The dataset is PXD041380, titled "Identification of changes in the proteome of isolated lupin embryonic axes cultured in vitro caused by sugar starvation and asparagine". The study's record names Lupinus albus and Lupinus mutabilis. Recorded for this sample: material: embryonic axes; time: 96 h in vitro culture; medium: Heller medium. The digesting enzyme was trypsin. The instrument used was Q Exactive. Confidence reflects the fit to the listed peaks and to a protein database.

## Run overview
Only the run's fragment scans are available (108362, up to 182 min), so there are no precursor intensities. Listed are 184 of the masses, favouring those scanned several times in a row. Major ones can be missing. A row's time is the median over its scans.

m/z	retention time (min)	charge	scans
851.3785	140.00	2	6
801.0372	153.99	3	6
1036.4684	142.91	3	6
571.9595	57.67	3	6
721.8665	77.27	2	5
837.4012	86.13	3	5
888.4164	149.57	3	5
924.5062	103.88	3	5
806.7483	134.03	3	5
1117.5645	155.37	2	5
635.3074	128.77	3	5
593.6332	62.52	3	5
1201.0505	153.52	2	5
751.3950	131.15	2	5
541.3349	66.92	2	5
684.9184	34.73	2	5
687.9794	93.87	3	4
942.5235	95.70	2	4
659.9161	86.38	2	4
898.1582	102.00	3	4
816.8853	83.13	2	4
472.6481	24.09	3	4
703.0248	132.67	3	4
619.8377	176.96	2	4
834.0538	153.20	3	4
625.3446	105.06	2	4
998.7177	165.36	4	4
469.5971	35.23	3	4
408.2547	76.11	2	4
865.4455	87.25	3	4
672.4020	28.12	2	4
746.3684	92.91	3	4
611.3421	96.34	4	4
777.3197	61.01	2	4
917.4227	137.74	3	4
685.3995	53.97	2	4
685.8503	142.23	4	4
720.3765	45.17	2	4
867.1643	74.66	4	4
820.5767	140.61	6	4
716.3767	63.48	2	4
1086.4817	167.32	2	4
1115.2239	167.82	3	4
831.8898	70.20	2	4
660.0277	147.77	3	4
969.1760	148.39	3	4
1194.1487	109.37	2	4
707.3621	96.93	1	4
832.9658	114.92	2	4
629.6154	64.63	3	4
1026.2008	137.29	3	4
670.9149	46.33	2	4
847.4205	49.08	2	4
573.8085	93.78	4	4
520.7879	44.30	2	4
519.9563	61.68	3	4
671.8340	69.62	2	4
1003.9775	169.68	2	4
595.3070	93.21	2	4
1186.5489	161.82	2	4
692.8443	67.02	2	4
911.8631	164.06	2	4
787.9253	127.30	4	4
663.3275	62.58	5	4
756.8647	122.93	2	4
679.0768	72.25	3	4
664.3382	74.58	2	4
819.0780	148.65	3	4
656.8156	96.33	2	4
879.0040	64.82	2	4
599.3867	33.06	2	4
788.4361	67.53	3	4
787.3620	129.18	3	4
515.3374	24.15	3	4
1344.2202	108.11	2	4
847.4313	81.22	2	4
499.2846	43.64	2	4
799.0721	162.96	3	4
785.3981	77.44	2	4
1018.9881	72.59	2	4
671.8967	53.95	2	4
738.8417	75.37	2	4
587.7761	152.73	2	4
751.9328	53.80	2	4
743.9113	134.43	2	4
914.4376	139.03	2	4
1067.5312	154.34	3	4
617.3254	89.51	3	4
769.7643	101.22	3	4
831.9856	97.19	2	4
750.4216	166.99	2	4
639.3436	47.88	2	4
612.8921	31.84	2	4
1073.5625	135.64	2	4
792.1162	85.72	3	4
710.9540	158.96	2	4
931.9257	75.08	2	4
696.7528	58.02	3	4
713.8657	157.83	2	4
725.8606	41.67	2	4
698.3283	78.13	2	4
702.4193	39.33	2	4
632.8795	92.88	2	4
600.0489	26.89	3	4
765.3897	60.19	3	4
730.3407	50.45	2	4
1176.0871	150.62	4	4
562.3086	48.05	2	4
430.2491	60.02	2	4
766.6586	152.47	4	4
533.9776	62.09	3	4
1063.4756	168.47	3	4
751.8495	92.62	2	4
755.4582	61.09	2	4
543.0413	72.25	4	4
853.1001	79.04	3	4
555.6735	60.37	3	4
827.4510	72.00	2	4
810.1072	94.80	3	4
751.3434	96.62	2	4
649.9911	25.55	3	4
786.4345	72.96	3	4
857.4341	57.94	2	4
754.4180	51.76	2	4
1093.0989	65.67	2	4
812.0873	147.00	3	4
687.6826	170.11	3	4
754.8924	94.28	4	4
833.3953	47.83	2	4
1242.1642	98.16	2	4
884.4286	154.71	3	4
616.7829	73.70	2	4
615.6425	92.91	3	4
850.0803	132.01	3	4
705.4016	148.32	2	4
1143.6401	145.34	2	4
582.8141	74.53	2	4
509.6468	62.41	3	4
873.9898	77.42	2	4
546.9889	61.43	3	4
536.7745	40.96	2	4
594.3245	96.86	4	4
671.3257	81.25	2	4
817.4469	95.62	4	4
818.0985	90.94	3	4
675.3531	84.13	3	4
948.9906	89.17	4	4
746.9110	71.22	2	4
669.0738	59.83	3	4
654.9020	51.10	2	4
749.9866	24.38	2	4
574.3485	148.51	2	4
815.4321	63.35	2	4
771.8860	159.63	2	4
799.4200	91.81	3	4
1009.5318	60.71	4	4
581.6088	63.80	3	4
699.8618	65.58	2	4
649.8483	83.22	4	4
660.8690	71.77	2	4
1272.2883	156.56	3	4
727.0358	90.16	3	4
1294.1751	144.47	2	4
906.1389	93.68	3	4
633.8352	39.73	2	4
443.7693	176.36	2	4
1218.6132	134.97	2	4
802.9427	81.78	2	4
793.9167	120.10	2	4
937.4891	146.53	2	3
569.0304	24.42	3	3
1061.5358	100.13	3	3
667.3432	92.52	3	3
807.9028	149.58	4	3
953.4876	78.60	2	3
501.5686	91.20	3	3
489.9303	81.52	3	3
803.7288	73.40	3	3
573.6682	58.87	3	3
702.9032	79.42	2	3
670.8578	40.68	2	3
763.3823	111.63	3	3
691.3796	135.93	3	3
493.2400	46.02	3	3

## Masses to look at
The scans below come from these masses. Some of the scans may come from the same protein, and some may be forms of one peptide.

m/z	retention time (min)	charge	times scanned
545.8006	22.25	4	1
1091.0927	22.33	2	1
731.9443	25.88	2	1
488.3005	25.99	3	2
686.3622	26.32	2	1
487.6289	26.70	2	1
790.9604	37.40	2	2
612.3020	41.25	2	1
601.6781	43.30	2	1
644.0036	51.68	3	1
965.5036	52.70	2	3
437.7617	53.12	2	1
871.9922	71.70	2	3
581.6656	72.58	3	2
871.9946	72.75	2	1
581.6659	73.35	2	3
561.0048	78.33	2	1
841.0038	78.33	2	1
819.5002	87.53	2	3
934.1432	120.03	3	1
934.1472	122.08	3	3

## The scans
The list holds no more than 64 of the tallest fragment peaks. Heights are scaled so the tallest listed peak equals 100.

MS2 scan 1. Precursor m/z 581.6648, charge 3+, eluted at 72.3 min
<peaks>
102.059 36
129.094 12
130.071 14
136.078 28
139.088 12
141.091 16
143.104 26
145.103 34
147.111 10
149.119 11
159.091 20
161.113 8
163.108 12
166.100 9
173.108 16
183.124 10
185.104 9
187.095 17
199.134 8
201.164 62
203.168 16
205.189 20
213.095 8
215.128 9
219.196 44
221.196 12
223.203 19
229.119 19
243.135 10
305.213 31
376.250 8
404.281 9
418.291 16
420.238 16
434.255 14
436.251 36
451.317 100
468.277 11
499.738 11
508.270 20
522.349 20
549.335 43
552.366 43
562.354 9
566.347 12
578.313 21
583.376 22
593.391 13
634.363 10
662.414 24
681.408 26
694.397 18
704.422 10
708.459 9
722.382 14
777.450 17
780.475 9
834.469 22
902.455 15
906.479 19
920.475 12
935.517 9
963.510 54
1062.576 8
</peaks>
Peptide: (itraq8)-MLIDGEVETK(itraq8) (99%)
Protein: Glutathione reductase (Lalb_Chr19g0129761, A0A6A4NSU3, Lupinus albus)
Identified fragments: tag ion (305.21), b1 (436.25), y1 (451.32), b2 (549.34), y2 (552.37), b3 (662.41), y3 (681.41), b4 (777.45), y4 (780.48), b5 (834.47), a6 (935.52), b6 (963.51), b7 (1062.58)

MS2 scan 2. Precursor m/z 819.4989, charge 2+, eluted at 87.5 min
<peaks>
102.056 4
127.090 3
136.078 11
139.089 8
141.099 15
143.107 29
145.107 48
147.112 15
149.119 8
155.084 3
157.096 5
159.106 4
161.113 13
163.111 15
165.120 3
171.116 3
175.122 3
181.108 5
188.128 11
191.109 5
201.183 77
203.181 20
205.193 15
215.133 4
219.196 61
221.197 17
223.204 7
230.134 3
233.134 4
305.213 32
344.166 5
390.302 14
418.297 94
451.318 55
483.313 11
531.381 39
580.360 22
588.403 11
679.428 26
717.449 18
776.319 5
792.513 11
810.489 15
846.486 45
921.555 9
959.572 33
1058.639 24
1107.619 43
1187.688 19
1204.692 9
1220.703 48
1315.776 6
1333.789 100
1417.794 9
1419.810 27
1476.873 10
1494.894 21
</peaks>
Peptide: (itraq8)-IEVAELN(deam)LK(itraq8) (70%); or (itraq8)-ILWRGQEK(itraq8) (10%)
Different peptides fit this precursor.
Protein: Uncharacterized protein (Lalb_Chr16g0390551, A0A6A5MRP7, Lupinus albus), if the peptide is right
Identified fragments, assuming the first: immonium E (102.06), tag ion (305.21), a1 (390.30), b1 (418.30), y1 (451.32), y3 (679.43), b4 (717.45), y4 (792.51), precursor-18^2 (810.49), b5 (846.49), y5 (921.56), b6 (959.57), b8 (1187.69), y8 (1220.70)

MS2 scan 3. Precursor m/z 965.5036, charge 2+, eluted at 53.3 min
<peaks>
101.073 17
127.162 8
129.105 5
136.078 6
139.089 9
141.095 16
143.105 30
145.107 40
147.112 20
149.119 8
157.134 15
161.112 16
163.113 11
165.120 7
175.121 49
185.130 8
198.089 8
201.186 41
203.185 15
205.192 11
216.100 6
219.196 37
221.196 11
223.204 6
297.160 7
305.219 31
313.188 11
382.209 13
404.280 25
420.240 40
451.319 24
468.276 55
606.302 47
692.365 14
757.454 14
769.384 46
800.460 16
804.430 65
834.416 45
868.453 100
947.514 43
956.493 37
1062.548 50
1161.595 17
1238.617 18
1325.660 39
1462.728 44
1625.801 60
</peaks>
Peptide: (itraq8)-YHSAAIDVPGPEVDR (99%)
Protein: 3-cyanoalanine hydratase (Lalb_Chr03g0028301, A0A6A4QR13, Lupinus albus)
Identified fragments: immonium Y (136.08), y1 (175.12), b1 (468.28), b3 (692.37), y7 (769.38), y8 (868.45), b6 (947.51), precursor-18^2 (956.49), b7 (1062.55), y12 (1238.62), y13 (1325.66), y14 (1462.73)

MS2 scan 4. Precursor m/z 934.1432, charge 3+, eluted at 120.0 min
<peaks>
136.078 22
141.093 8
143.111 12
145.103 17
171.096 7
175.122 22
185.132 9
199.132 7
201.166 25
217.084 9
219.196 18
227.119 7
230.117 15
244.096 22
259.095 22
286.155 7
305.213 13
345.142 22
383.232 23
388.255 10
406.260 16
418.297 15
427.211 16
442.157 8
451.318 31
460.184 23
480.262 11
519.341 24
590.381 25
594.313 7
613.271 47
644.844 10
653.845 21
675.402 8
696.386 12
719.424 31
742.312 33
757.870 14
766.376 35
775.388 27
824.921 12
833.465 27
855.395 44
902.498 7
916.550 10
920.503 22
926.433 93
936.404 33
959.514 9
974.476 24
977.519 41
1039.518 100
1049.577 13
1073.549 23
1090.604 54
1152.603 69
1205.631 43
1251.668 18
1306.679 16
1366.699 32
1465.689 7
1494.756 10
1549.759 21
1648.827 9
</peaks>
Peptide: (itraq8)-TLAENSGLDTQDVIIALEGEHDR (99%)
Protein: Putative T-complex protein 1, zeta subunit (Lalb_Chr06g0174641, A0A6A4QGL3, Lupinus albus)
Identified fragments: internal-DT (217.08), tag ion (305.21), internal-DTQ (345.14), b1 (406.26), b2 (519.34), b3 (590.38), y5 (613.27), b4 (719.42), y6 (742.31), b5 (833.47), y7 (855.40), b6-18 (902.50), b6 (920.50), y8 (926.43), b7-18 (959.51), b7 (977.52), y9 (1039.52), b8 (1090.60), y10 (1152.60), b9 (1205.63), y11 (1251.67), b10 (1306.68), y12 (1366.70), y13 (1494.76), b12 (1549.76), b13 (1648.83)

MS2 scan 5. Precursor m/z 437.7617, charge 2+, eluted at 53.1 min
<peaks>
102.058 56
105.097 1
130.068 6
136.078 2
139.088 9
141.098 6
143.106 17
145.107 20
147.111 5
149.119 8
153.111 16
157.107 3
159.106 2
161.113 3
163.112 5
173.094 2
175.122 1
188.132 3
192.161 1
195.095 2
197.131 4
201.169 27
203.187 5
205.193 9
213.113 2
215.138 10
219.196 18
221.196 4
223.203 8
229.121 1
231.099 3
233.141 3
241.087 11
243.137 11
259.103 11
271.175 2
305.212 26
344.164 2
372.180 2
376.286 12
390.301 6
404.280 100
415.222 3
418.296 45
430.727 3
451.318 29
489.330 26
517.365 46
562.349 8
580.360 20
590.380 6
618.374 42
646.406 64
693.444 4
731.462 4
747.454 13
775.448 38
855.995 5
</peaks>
Peptide: unassigned

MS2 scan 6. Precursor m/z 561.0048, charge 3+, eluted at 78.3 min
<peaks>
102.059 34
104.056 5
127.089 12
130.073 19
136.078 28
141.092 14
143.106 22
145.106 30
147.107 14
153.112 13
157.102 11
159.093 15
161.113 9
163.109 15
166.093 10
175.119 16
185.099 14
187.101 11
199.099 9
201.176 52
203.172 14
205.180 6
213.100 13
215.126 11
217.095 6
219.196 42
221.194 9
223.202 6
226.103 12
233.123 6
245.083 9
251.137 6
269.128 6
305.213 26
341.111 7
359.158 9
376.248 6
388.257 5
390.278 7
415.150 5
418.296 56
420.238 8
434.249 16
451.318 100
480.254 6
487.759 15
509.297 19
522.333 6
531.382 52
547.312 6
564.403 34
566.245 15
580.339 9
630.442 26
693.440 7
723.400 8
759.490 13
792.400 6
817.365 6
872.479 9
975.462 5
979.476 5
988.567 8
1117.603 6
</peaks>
Peptide: (itraq8)-LLVENDELK(itraq8) (99%)
Protein: Uncharacterized protein (Lalb_Chr16g0390551, A0A6A5MRP7, Lupinus albus)
Identified fragments: tag ion (305.21), b1 (418.30), y1 (451.32), b2 (531.38), y2 (564.40), b3 (630.44), y3 (693.44), b4 (759.49), b6 (988.57), b7 (1117.60)

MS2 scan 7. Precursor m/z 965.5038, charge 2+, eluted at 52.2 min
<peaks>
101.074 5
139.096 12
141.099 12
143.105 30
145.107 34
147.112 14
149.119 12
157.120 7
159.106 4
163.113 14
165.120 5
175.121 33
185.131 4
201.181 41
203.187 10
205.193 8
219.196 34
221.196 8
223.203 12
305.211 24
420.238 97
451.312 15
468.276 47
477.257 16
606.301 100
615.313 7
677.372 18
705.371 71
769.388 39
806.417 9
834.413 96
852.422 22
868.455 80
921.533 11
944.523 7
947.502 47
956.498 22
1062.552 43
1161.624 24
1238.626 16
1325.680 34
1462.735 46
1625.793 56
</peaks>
The same precursor as scan 3. The peaks in common include scan 3's b1, b7, y1, y7, y8, y12, y13 and y14.
Peptide: (itraq8)-YHSAAIDVPGPEVDR (99%)
Protein: 3-cyanoalanine hydratase (Lalb_Chr03g0028301, A0A6A4QR13, Lupinus albus)
Identified fragments: y1 (175.12), tag ion (305.21), b1 (468.28), y5 (615.31), y7 (769.39), y8 (868.46), precursor-18^2 (956.50), b7 (1062.55), b8 (1161.62), y12 (1238.63), y13 (1325.68), y14 (1462.74)

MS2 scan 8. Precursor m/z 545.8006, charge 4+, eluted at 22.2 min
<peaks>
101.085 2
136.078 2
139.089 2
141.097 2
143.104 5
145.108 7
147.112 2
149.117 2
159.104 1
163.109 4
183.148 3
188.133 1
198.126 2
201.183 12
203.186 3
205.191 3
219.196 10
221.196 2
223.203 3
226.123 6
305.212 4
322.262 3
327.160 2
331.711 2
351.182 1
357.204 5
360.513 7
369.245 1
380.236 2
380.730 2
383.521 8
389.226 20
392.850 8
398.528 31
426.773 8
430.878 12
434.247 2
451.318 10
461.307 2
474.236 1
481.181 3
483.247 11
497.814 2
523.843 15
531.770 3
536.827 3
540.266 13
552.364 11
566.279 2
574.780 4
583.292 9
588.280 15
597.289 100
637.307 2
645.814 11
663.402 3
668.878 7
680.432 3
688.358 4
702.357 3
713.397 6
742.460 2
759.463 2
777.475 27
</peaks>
Peptide: (itraq8)-RHDHDNNPLPQTK(itraq8) (99%)
Protein: Purple acid phosphatase (Lalb_Chr09g0329081, A0A6A4Q162, Lupinus albus)
Identified fragments: tag ion (305.21), y3-18^2 (331.71), b3^2 (357.20), b6^3 (360.51), y4-18^2 (380.24), y4-17^2 (380.73), b7^3 (398.53), b8^3 (430.88), y1 (451.32), b5-18^2 (474.24), internal-HDNN (481.18), b5^2 (483.25), b6^2 (540.27), y2 (552.36), b7-18^2 (588.28), b7^2 (597.29), b8-17^2 (637.31), b8^2 (645.81), y3-17 (663.40), b9^2 (702.36), b3 (713.40), y4-18 (759.46), y4 (777.48)

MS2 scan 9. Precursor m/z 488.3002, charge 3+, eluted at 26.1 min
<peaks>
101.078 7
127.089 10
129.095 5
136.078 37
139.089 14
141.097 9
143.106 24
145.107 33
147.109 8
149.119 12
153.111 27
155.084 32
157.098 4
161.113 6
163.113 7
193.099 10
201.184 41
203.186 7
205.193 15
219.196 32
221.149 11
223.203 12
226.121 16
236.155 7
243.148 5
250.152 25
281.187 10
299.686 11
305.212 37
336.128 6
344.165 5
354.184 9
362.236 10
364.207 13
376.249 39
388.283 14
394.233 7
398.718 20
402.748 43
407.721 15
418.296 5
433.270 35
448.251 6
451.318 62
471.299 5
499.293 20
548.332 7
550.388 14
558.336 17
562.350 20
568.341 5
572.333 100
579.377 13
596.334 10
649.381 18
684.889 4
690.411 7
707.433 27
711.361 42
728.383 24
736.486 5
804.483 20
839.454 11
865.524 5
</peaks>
Peptide: (itraq8)-GHVESVVK(itraq8) (99%)
Protein: Plasma membrane ATPase (Lalb_Chr11g0064121, A0A6A4PQ22, Lupinus albus)
Identified fragments: b2^2 (250.15), b3^2 (299.69), tag ion (305.21), b1 (362.24), b4^2 (364.21), b5-18^2 (398.72), b5^2 (407.72), y5^2 (433.27), b6-18^2 (448.25), y1 (451.32), a2 (471.30), b2 (499.29), y2 (550.39), y4 (736.49), y5 (865.52)

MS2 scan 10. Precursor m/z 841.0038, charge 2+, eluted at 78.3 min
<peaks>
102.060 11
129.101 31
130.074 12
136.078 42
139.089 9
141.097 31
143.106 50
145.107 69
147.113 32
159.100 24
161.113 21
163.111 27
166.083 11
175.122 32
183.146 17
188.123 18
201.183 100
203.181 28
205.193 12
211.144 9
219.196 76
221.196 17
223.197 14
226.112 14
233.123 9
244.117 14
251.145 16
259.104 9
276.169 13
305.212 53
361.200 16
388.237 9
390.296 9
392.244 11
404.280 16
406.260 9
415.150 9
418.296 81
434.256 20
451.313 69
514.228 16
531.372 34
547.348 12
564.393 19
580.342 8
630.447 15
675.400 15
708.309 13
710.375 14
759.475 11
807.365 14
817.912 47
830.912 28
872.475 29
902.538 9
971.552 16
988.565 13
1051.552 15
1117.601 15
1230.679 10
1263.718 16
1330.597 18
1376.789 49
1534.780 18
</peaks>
The same neutral mass as scan 6, at another charge and at about the same time. Shared peaks include scan 6's b1, b2, b3, b6, b7, y1 and y2.
Peptide: (itraq8)-LLVENDELK(itraq8) (99%)
Protein: Uncharacterized protein (Lalb_Chr16g0390551, A0A6A5MRP7, Lupinus albus)
Identified fragments: tag ion (305.21), a1 (390.30), b1 (418.30), y1 (451.31), b2 (531.37), y2 (564.39), b3 (630.45), b6-17 (971.55), b6 (988.57), y6 (1051.55), b7 (1117.60), b8 (1230.68), y8 (1263.72)

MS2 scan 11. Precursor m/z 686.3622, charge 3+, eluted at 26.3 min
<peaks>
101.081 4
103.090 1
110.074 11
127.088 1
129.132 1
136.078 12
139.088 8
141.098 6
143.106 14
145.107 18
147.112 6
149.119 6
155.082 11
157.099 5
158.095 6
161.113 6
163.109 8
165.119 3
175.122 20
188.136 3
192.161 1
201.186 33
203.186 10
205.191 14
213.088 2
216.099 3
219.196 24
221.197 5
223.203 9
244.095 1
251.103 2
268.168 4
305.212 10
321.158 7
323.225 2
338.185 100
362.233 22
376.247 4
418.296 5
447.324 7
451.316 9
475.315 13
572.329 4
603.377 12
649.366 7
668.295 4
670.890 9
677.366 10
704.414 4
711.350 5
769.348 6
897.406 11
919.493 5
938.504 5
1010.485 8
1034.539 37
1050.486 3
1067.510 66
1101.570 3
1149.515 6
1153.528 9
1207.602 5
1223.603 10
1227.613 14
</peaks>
Peptide: no confident match

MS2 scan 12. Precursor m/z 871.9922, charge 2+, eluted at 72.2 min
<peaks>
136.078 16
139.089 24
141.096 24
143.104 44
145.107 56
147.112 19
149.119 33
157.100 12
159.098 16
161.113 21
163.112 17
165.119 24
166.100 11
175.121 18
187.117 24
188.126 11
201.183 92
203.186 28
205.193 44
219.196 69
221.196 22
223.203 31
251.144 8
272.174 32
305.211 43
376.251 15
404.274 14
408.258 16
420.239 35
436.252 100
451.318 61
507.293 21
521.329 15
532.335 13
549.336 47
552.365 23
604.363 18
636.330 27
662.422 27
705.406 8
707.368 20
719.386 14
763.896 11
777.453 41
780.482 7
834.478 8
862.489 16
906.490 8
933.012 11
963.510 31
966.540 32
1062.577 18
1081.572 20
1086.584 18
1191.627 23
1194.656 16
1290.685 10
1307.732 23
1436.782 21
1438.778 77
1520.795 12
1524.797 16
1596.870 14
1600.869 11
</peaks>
Same neutral mass as scan 1, at another charge and at about the same time. Recurring here: that scan's b3, b4, b5, b6, b7, y1, y2 and y4.
Peptide: (itraq8)-MLIDGEVETK(itraq8) (99%)
Protein: Glutathione reductase (Lalb_Chr19g0129761, A0A6A4NSU3, Lupinus albus)
Identified fragments: tag ion (305.21), a1 (408.26), b1 (436.25), y1 (451.32), b2 (549.34), y2 (552.37), b3 (662.42), b4 (777.45), y4 (780.48), b5 (834.48), b6 (963.51), y6 (966.54), b7 (1062.58), y7 (1081.57), b8 (1191.63), y8 (1194.66), y9 (1307.73)

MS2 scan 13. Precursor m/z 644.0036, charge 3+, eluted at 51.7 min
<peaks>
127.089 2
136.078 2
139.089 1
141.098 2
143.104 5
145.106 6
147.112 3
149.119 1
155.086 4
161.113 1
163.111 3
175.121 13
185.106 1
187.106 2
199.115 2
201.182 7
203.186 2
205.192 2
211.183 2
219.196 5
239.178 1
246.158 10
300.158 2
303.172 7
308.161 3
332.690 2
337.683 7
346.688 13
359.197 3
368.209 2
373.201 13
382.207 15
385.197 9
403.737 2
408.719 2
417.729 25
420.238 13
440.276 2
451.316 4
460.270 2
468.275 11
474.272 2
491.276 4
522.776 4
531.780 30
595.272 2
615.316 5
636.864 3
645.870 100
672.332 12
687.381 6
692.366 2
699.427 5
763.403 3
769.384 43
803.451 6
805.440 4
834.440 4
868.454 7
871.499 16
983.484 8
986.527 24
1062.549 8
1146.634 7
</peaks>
Same neutral mass as scan 3, at another charge, but 2 min earlier. Recurring here: that scan's b1, b3, b7, y1, y7 and y8.
Peptide: (itraq8)-YHSAAIDVPGPEVDR (99%)
Protein: 3-cyanoalanine hydratase (Lalb_Chr03g0028301, A0A6A4QR13, Lupinus albus)
Identified fragments: immonium Y (136.08), y1 (175.12), internal-AID (300.16), b2^2 (303.17), y5^2 (308.16), b3-18^2 (337.68), b3^2 (346.69), b4-18^2 (373.20), b4^2 (382.21), y7^2 (385.20), b5-18^2 (408.72), b5^2 (417.73), a1 (440.28), b1 (468.28), b6^2 (474.27), b7-18^2 (522.78), b7^2 (531.78), internal-PGPEVD (595.27), y5 (615.32), y6 (672.33), b3 (692.37), b4 (763.40), y7 (769.38), b5 (834.44), y8 (868.45), y9 (983.48), b7 (1062.55)

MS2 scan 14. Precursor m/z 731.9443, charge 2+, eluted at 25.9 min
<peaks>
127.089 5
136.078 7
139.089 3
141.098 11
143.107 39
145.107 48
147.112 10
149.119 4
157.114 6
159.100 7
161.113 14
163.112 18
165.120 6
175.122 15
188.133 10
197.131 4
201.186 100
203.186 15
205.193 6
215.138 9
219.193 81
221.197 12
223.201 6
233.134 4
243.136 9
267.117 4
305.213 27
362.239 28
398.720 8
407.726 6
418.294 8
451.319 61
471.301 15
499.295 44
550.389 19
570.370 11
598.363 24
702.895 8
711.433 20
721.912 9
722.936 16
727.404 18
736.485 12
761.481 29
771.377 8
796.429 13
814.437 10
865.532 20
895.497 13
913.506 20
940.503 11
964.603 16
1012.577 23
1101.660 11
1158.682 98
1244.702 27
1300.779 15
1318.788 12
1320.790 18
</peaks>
The same neutral mass as scan 9, at another charge and at about the same time. Recurring here: that scan's b1, b2, b5^2, y1, y2, y4 and y5.
Peptide: (itraq8)-GHVESVVK(itraq8) (99%)
Protein: Plasma membrane ATPase (Lalb_Chr11g0064121, A0A6A4PQ22, Lupinus albus)
Identified fragments: tag ion (305.21), b1 (362.24), b5-18^2 (398.72), b5^2 (407.73), y1 (451.32), a2 (471.30), b2 (499.30), y2 (550.39), a3 (570.37), b3 (598.36), precursor-18^2 (722.94), b4 (727.40), y4 (736.49), b5-18 (796.43), b5 (814.44), y5 (865.53), b6-18 (895.50), b6 (913.51), y6 (964.60), b7 (1012.58), y7 (1101.66)

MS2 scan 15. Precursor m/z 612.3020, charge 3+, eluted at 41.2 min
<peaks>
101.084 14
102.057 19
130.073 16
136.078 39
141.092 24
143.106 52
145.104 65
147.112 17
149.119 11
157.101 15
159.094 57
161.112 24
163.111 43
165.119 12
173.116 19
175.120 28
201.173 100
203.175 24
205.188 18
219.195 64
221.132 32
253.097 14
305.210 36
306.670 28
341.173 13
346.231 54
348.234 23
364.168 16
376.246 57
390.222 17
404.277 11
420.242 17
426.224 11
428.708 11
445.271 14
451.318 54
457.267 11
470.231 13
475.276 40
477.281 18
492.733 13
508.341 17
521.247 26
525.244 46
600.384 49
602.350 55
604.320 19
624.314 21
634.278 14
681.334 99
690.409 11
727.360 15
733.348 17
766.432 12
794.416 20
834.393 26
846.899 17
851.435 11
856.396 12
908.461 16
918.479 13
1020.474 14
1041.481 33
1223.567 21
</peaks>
Peptide: none found

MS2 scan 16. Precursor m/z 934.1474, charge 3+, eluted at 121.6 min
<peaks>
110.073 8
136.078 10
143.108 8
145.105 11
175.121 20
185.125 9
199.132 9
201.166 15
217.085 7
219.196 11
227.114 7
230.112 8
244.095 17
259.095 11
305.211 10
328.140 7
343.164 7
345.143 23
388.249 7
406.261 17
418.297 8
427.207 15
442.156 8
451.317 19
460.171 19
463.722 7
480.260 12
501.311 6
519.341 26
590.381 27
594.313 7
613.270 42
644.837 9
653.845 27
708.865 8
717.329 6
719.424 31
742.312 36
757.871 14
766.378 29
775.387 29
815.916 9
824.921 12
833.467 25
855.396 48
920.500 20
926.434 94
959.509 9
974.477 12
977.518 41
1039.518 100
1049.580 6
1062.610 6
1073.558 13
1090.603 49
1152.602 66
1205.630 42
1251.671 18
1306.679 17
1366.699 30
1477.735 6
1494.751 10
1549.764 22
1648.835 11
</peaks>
Same precursor as scan 4, but 2 min later. Shared peaks include scan 4's y6, y7, y8, y9, y10, y11, y12 and y13.
Peptide: (itraq8)-TLAENSGLDTQDVIIALEGEHDR (99%)
Protein: Putative T-complex protein 1, zeta subunit (Lalb_Chr06g0174641, A0A6A4QGL3, Lupinus albus)
Identified fragments: immonium H (110.07), y1 (175.12), internal-TQ (230.11), internal-EN (244.10), tag ion (305.21), internal-QDV (343.16), internal-DTQ (345.14), b1 (406.26), y3 (427.21), internal-DTQD (460.17), y8^2 (463.72), b2 (519.34), b3 (590.38), y5 (613.27), b4 (719.42), y6 (742.31), b5 (833.47), y7 (855.40), b6 (920.50), y8 (926.43), b7-18 (959.51), b7 (977.52), y9 (1039.52), a8 (1062.61), b8 (1090.60), y10 (1152.60), b9 (1205.63), y11 (1251.67), b10 (1306.68), y12 (1366.70), y13-17 (1477.74), y13 (1494.75), b12 (1549.76), b13 (1648.84)

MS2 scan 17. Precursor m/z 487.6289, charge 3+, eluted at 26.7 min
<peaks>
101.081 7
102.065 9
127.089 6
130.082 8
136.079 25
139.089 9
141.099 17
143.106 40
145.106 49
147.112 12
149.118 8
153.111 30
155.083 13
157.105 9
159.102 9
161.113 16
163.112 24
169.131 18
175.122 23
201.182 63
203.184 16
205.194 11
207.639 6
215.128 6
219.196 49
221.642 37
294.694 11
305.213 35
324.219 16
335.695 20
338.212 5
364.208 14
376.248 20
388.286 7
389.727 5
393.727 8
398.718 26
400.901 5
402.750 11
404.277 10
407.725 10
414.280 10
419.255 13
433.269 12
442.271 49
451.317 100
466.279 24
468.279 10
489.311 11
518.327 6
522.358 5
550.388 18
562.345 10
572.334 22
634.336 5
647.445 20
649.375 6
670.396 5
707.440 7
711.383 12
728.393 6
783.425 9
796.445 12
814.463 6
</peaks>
Peptide: (itraq8)-HIDGSPVK(itraq8) (99%)
Protein: ACT domain-containing protein ACR (Lalb_Chr10g0099131, A0A6A4PVP8, Lupinus albus)
Identified fragments: b1^2 (221.64), tag ion (305.21), y3^2 (324.22), b3^2 (335.70), b4^2 (364.21), b5-18^2 (398.72), b5^2 (407.73), a1 (414.28), b1 (442.27), y1 (451.32), y2 (550.39), y3 (647.45), b3 (670.40)

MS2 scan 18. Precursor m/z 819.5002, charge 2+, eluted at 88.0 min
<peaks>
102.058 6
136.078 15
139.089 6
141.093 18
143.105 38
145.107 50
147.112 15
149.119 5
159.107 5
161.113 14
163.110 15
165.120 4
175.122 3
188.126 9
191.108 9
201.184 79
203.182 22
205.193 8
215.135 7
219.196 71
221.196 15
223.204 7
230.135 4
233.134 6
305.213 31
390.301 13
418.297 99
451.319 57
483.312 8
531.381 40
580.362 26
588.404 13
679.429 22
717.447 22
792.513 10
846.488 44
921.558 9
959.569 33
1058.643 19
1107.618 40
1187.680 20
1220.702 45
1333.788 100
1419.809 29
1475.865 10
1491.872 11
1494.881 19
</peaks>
Peptide: (itraq8)-IEVAELN(deam)LK(itraq8) (70%); or (itraq8)-ILWRGQEK(itraq8) (5%)
Different peptides fit this precursor.
Protein: Uncharacterized protein (Lalb_Chr16g0390551, A0A6A5MRP7, Lupinus albus), if the peptide is right
Identified fragments, assuming the first: tag ion (305.21), a1 (390.30), b1 (418.30), y1 (451.32), y3 (679.43), b4 (717.45), y4 (792.51), b5 (846.49), y5 (921.56), b6 (959.57), b8 (1187.68), y8 (1220.70)

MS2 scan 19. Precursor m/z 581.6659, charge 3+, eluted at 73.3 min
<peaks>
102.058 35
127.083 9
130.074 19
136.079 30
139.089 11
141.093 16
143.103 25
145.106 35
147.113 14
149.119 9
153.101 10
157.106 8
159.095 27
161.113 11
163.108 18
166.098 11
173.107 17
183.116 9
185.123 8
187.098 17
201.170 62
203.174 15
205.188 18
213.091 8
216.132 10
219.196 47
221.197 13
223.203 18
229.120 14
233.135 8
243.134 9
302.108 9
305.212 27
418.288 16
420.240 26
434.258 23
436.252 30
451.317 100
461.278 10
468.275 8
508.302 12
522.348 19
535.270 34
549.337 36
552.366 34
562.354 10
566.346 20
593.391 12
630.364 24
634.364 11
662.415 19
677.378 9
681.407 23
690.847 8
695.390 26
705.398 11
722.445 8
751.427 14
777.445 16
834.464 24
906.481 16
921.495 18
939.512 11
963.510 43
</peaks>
The same precursor as scan 1. Shared peaks include scan 1's b2, b3, b4, b5, b6, y1, y2 and y3.
Peptide: (itraq8)-MLIDGEVETK(itraq8) (99%)
Protein: Glutathione reductase (Lalb_Chr19g0129761, A0A6A4NSU3, Lupinus albus)
Identified fragments: tag ion (305.21), b1 (436.25), y1 (451.32), b2 (549.34), y2 (552.37), b3 (662.42), y3 (681.41), b4 (777.45), b5 (834.46), b6 (963.51)

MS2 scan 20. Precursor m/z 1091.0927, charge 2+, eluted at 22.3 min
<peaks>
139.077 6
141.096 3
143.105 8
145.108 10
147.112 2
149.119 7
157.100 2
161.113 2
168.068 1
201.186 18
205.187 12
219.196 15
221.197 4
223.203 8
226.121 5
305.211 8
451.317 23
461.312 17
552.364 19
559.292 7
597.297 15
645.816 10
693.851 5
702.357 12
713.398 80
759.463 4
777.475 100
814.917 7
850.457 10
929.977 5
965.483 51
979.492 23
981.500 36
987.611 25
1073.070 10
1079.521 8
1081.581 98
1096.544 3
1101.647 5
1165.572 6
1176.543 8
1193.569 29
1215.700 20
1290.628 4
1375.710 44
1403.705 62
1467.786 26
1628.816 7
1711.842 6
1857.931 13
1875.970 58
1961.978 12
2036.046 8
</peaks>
Peptide: (itraq8)-RHDHDNNPLPQTK(itraq8) at M+1 (99%)
Protein: Purple acid phosphatase (Lalb_Chr09g0329081, A0A6A4Q162, Lupinus albus)
Identified fragments: tag ion (305.21), y1 (451.32), b1 (461.31), y2 (552.36), b8^2 (645.82), b9^2 (702.36), b3 (713.40), y4-18 (759.46), y4 (777.48), b11^2 (814.92), b4 (850.46), b5 (965.48), y6 (987.61), b6 (1079.52), precursor-18^2 (1081.58), y7 (1101.65), a7 (1165.57), b7-17 (1176.54), b7 (1193.57), y8 (1215.70), b8 (1290.63), a9 (1375.71), b9 (1403.71), y10 (1467.79), b11 (1628.82), b12-18 (1711.84)

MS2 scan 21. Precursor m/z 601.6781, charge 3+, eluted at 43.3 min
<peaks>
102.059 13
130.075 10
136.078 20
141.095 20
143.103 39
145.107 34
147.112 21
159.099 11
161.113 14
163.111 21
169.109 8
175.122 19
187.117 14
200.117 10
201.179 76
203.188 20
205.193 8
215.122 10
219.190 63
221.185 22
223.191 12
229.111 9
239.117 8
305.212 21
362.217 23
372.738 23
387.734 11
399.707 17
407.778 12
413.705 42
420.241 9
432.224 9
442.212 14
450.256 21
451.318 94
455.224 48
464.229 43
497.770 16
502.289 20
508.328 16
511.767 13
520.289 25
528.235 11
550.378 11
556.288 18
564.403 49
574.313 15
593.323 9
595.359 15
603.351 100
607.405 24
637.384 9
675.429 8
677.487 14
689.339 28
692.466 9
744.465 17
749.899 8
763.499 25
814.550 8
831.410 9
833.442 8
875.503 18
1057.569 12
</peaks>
Peptide: (itraq8)-GPN(deam)DHTIAQIK(itraq8) (95%)
Protein: Putative T-complex protein 1, zeta subunit (Lalb_Chr06g0174641, A0A6A4QGL3, Lupinus albus)
Identified fragments: tag ion (305.21), b5^2 (413.71), y1 (451.32), b6-18^2 (455.22), b6^2 (464.23), b7-18^2 (511.77), b8^2 (556.29), y2 (564.40), b3 (574.31), y3-17 (675.43), b4 (689.34), y3 (692.47), y4 (763.50)

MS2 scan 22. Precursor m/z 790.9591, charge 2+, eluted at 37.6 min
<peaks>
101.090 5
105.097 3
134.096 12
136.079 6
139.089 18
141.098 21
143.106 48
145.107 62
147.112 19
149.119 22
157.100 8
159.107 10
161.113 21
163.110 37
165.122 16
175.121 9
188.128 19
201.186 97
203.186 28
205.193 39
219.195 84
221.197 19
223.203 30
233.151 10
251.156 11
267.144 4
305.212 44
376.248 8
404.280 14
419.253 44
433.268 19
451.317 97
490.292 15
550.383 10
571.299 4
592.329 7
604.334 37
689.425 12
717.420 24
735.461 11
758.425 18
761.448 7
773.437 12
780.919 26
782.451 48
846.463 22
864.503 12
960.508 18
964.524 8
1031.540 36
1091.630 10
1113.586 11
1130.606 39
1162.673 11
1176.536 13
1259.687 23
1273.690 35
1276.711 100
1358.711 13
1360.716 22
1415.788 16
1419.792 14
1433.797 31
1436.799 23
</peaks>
Peptide: (itraq8)-ANNIFEHK(itraq8) (60%)
Protein: Uncharacterized protein (Lalb_Chr18g0044451, A0A6A4P3N1, Lupinus albus), if the peptide is right
Identified fragments: tag ion (305.21), b1 (376.25), y1 (451.32), b2 (490.29), b3 (604.33), a4 (689.43), b4 (717.42), precursor-17^2 (782.45), b5-18 (846.46), b5 (864.50), y6 (1091.63), b7 (1130.61)

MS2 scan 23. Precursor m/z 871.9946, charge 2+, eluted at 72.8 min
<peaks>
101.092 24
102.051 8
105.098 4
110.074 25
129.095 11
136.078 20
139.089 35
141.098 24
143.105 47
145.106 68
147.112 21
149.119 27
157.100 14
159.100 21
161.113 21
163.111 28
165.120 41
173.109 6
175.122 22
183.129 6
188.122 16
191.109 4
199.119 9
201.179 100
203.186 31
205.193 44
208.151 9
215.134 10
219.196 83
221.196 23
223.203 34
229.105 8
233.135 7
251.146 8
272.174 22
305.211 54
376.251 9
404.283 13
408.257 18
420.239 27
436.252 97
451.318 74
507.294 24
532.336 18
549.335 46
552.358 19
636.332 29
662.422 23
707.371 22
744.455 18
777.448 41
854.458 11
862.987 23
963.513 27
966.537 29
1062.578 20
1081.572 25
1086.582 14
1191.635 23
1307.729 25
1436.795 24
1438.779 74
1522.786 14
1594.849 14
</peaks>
Same neutral mass as scan 19, at another charge. Shared peaks include scan 19's b1, b2, b3, b4, b6, y1 and y2.
Peptide: (itraq8)-MLIDGEVETK(itraq8) (99%)
Protein: Glutathione reductase (Lalb_Chr19g0129761, A0A6A4NSU3, Lupinus albus)
Identified fragments: tag ion (305.21), a1 (408.26), b1 (436.25), y1 (451.32), b2 (549.34), y2 (552.36), b3 (662.42), b4 (777.45), precursor-18^2 (862.99), b6 (963.51), y6 (966.54), b7 (1062.58), y7 (1081.57), b8 (1191.64), y9 (1307.73)

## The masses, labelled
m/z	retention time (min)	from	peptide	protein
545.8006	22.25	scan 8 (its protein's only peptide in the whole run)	(itraq8)-RHDHDNNPLPQTK(itraq8)	Purple acid phosphatase (A0A6A4Q162) (rests on one peptide)
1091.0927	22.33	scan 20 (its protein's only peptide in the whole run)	(itraq8)-RHDHDNNPLPQTK(itraq8) at M+1	Purple acid phosphatase (A0A6A4Q162) (rests on one peptide)
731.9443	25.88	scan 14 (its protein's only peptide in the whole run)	(itraq8)-GHVESVVK(itraq8)	Plasma membrane ATPase (A0A6A4PQ22) (rests on one peptide)
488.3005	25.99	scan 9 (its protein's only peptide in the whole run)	(itraq8)-GHVESVVK(itraq8)	Plasma membrane ATPase (A0A6A4PQ22) (rests on one peptide)
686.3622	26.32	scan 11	unknown	-
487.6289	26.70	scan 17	(itraq8)-HIDGSPVK(itraq8)	ACT domain-containing protein ACR (A0A6A4PVP8)
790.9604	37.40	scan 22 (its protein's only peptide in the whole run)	(itraq8)-ANNIFEHK(itraq8) (uncertain)	Uncharacterized protein (A0A6A4P3N1), if the peptide is right (rests on one peptide)
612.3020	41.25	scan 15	unknown	-
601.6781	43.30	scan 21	(itraq8)-GPN(deam)DHTIAQIK(itraq8)	Putative T-complex protein 1, zeta subunit (A0A6A4QGL3)
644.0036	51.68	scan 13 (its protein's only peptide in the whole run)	(itraq8)-YHSAAIDVPGPEVDR	3-cyanoalanine hydratase (A0A6A4QR13) (rests on one peptide)
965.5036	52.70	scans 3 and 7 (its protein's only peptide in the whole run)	(itraq8)-YHSAAIDVPGPEVDR	3-cyanoalanine hydratase (A0A6A4QR13) (rests on one peptide)
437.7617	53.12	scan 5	unknown	-
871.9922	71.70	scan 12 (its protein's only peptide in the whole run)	(itraq8)-MLIDGEVETK(itraq8)	Glutathione reductase (A0A6A4NSU3) (rests on one peptide)
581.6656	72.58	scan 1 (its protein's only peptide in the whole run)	(itraq8)-MLIDGEVETK(itraq8)	Glutathione reductase (A0A6A4NSU3) (rests on one peptide)
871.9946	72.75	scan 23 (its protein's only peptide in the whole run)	(itraq8)-MLIDGEVETK(itraq8)	Glutathione reductase (A0A6A4NSU3) (rests on one peptide)
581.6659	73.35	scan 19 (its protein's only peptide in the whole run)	(itraq8)-MLIDGEVETK(itraq8)	Glutathione reductase (A0A6A4NSU3) (rests on one peptide)
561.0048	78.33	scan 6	(itraq8)-LLVENDELK(itraq8)	Uncharacterized protein (A0A6A5MRP7)
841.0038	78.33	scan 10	(itraq8)-LLVENDELK(itraq8)	Uncharacterized protein (A0A6A5MRP7)
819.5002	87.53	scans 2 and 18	(itraq8)-IEVAELN(deam)LK(itraq8) (uncertain)	Uncharacterized protein (A0A6A5MRP7), if the peptide is right
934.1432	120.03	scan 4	(itraq8)-TLAENSGLDTQDVIIALEGEHDR	Putative T-complex protein 1, zeta subunit (A0A6A4QGL3)
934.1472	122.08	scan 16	(itraq8)-TLAENSGLDTQDVIIALEGEHDR	Putative T-complex protein 1, zeta subunit (A0A6A4QGL3)

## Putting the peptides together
- Scans 4, 16 and 21: 2 peptides of Putative T-complex protein 1, zeta subunit (Lalb_Chr06g0174641, A0A6A4QGL3, Lupinus albus). These scans cover residues 381-391 and 454-476 of its 535 residues.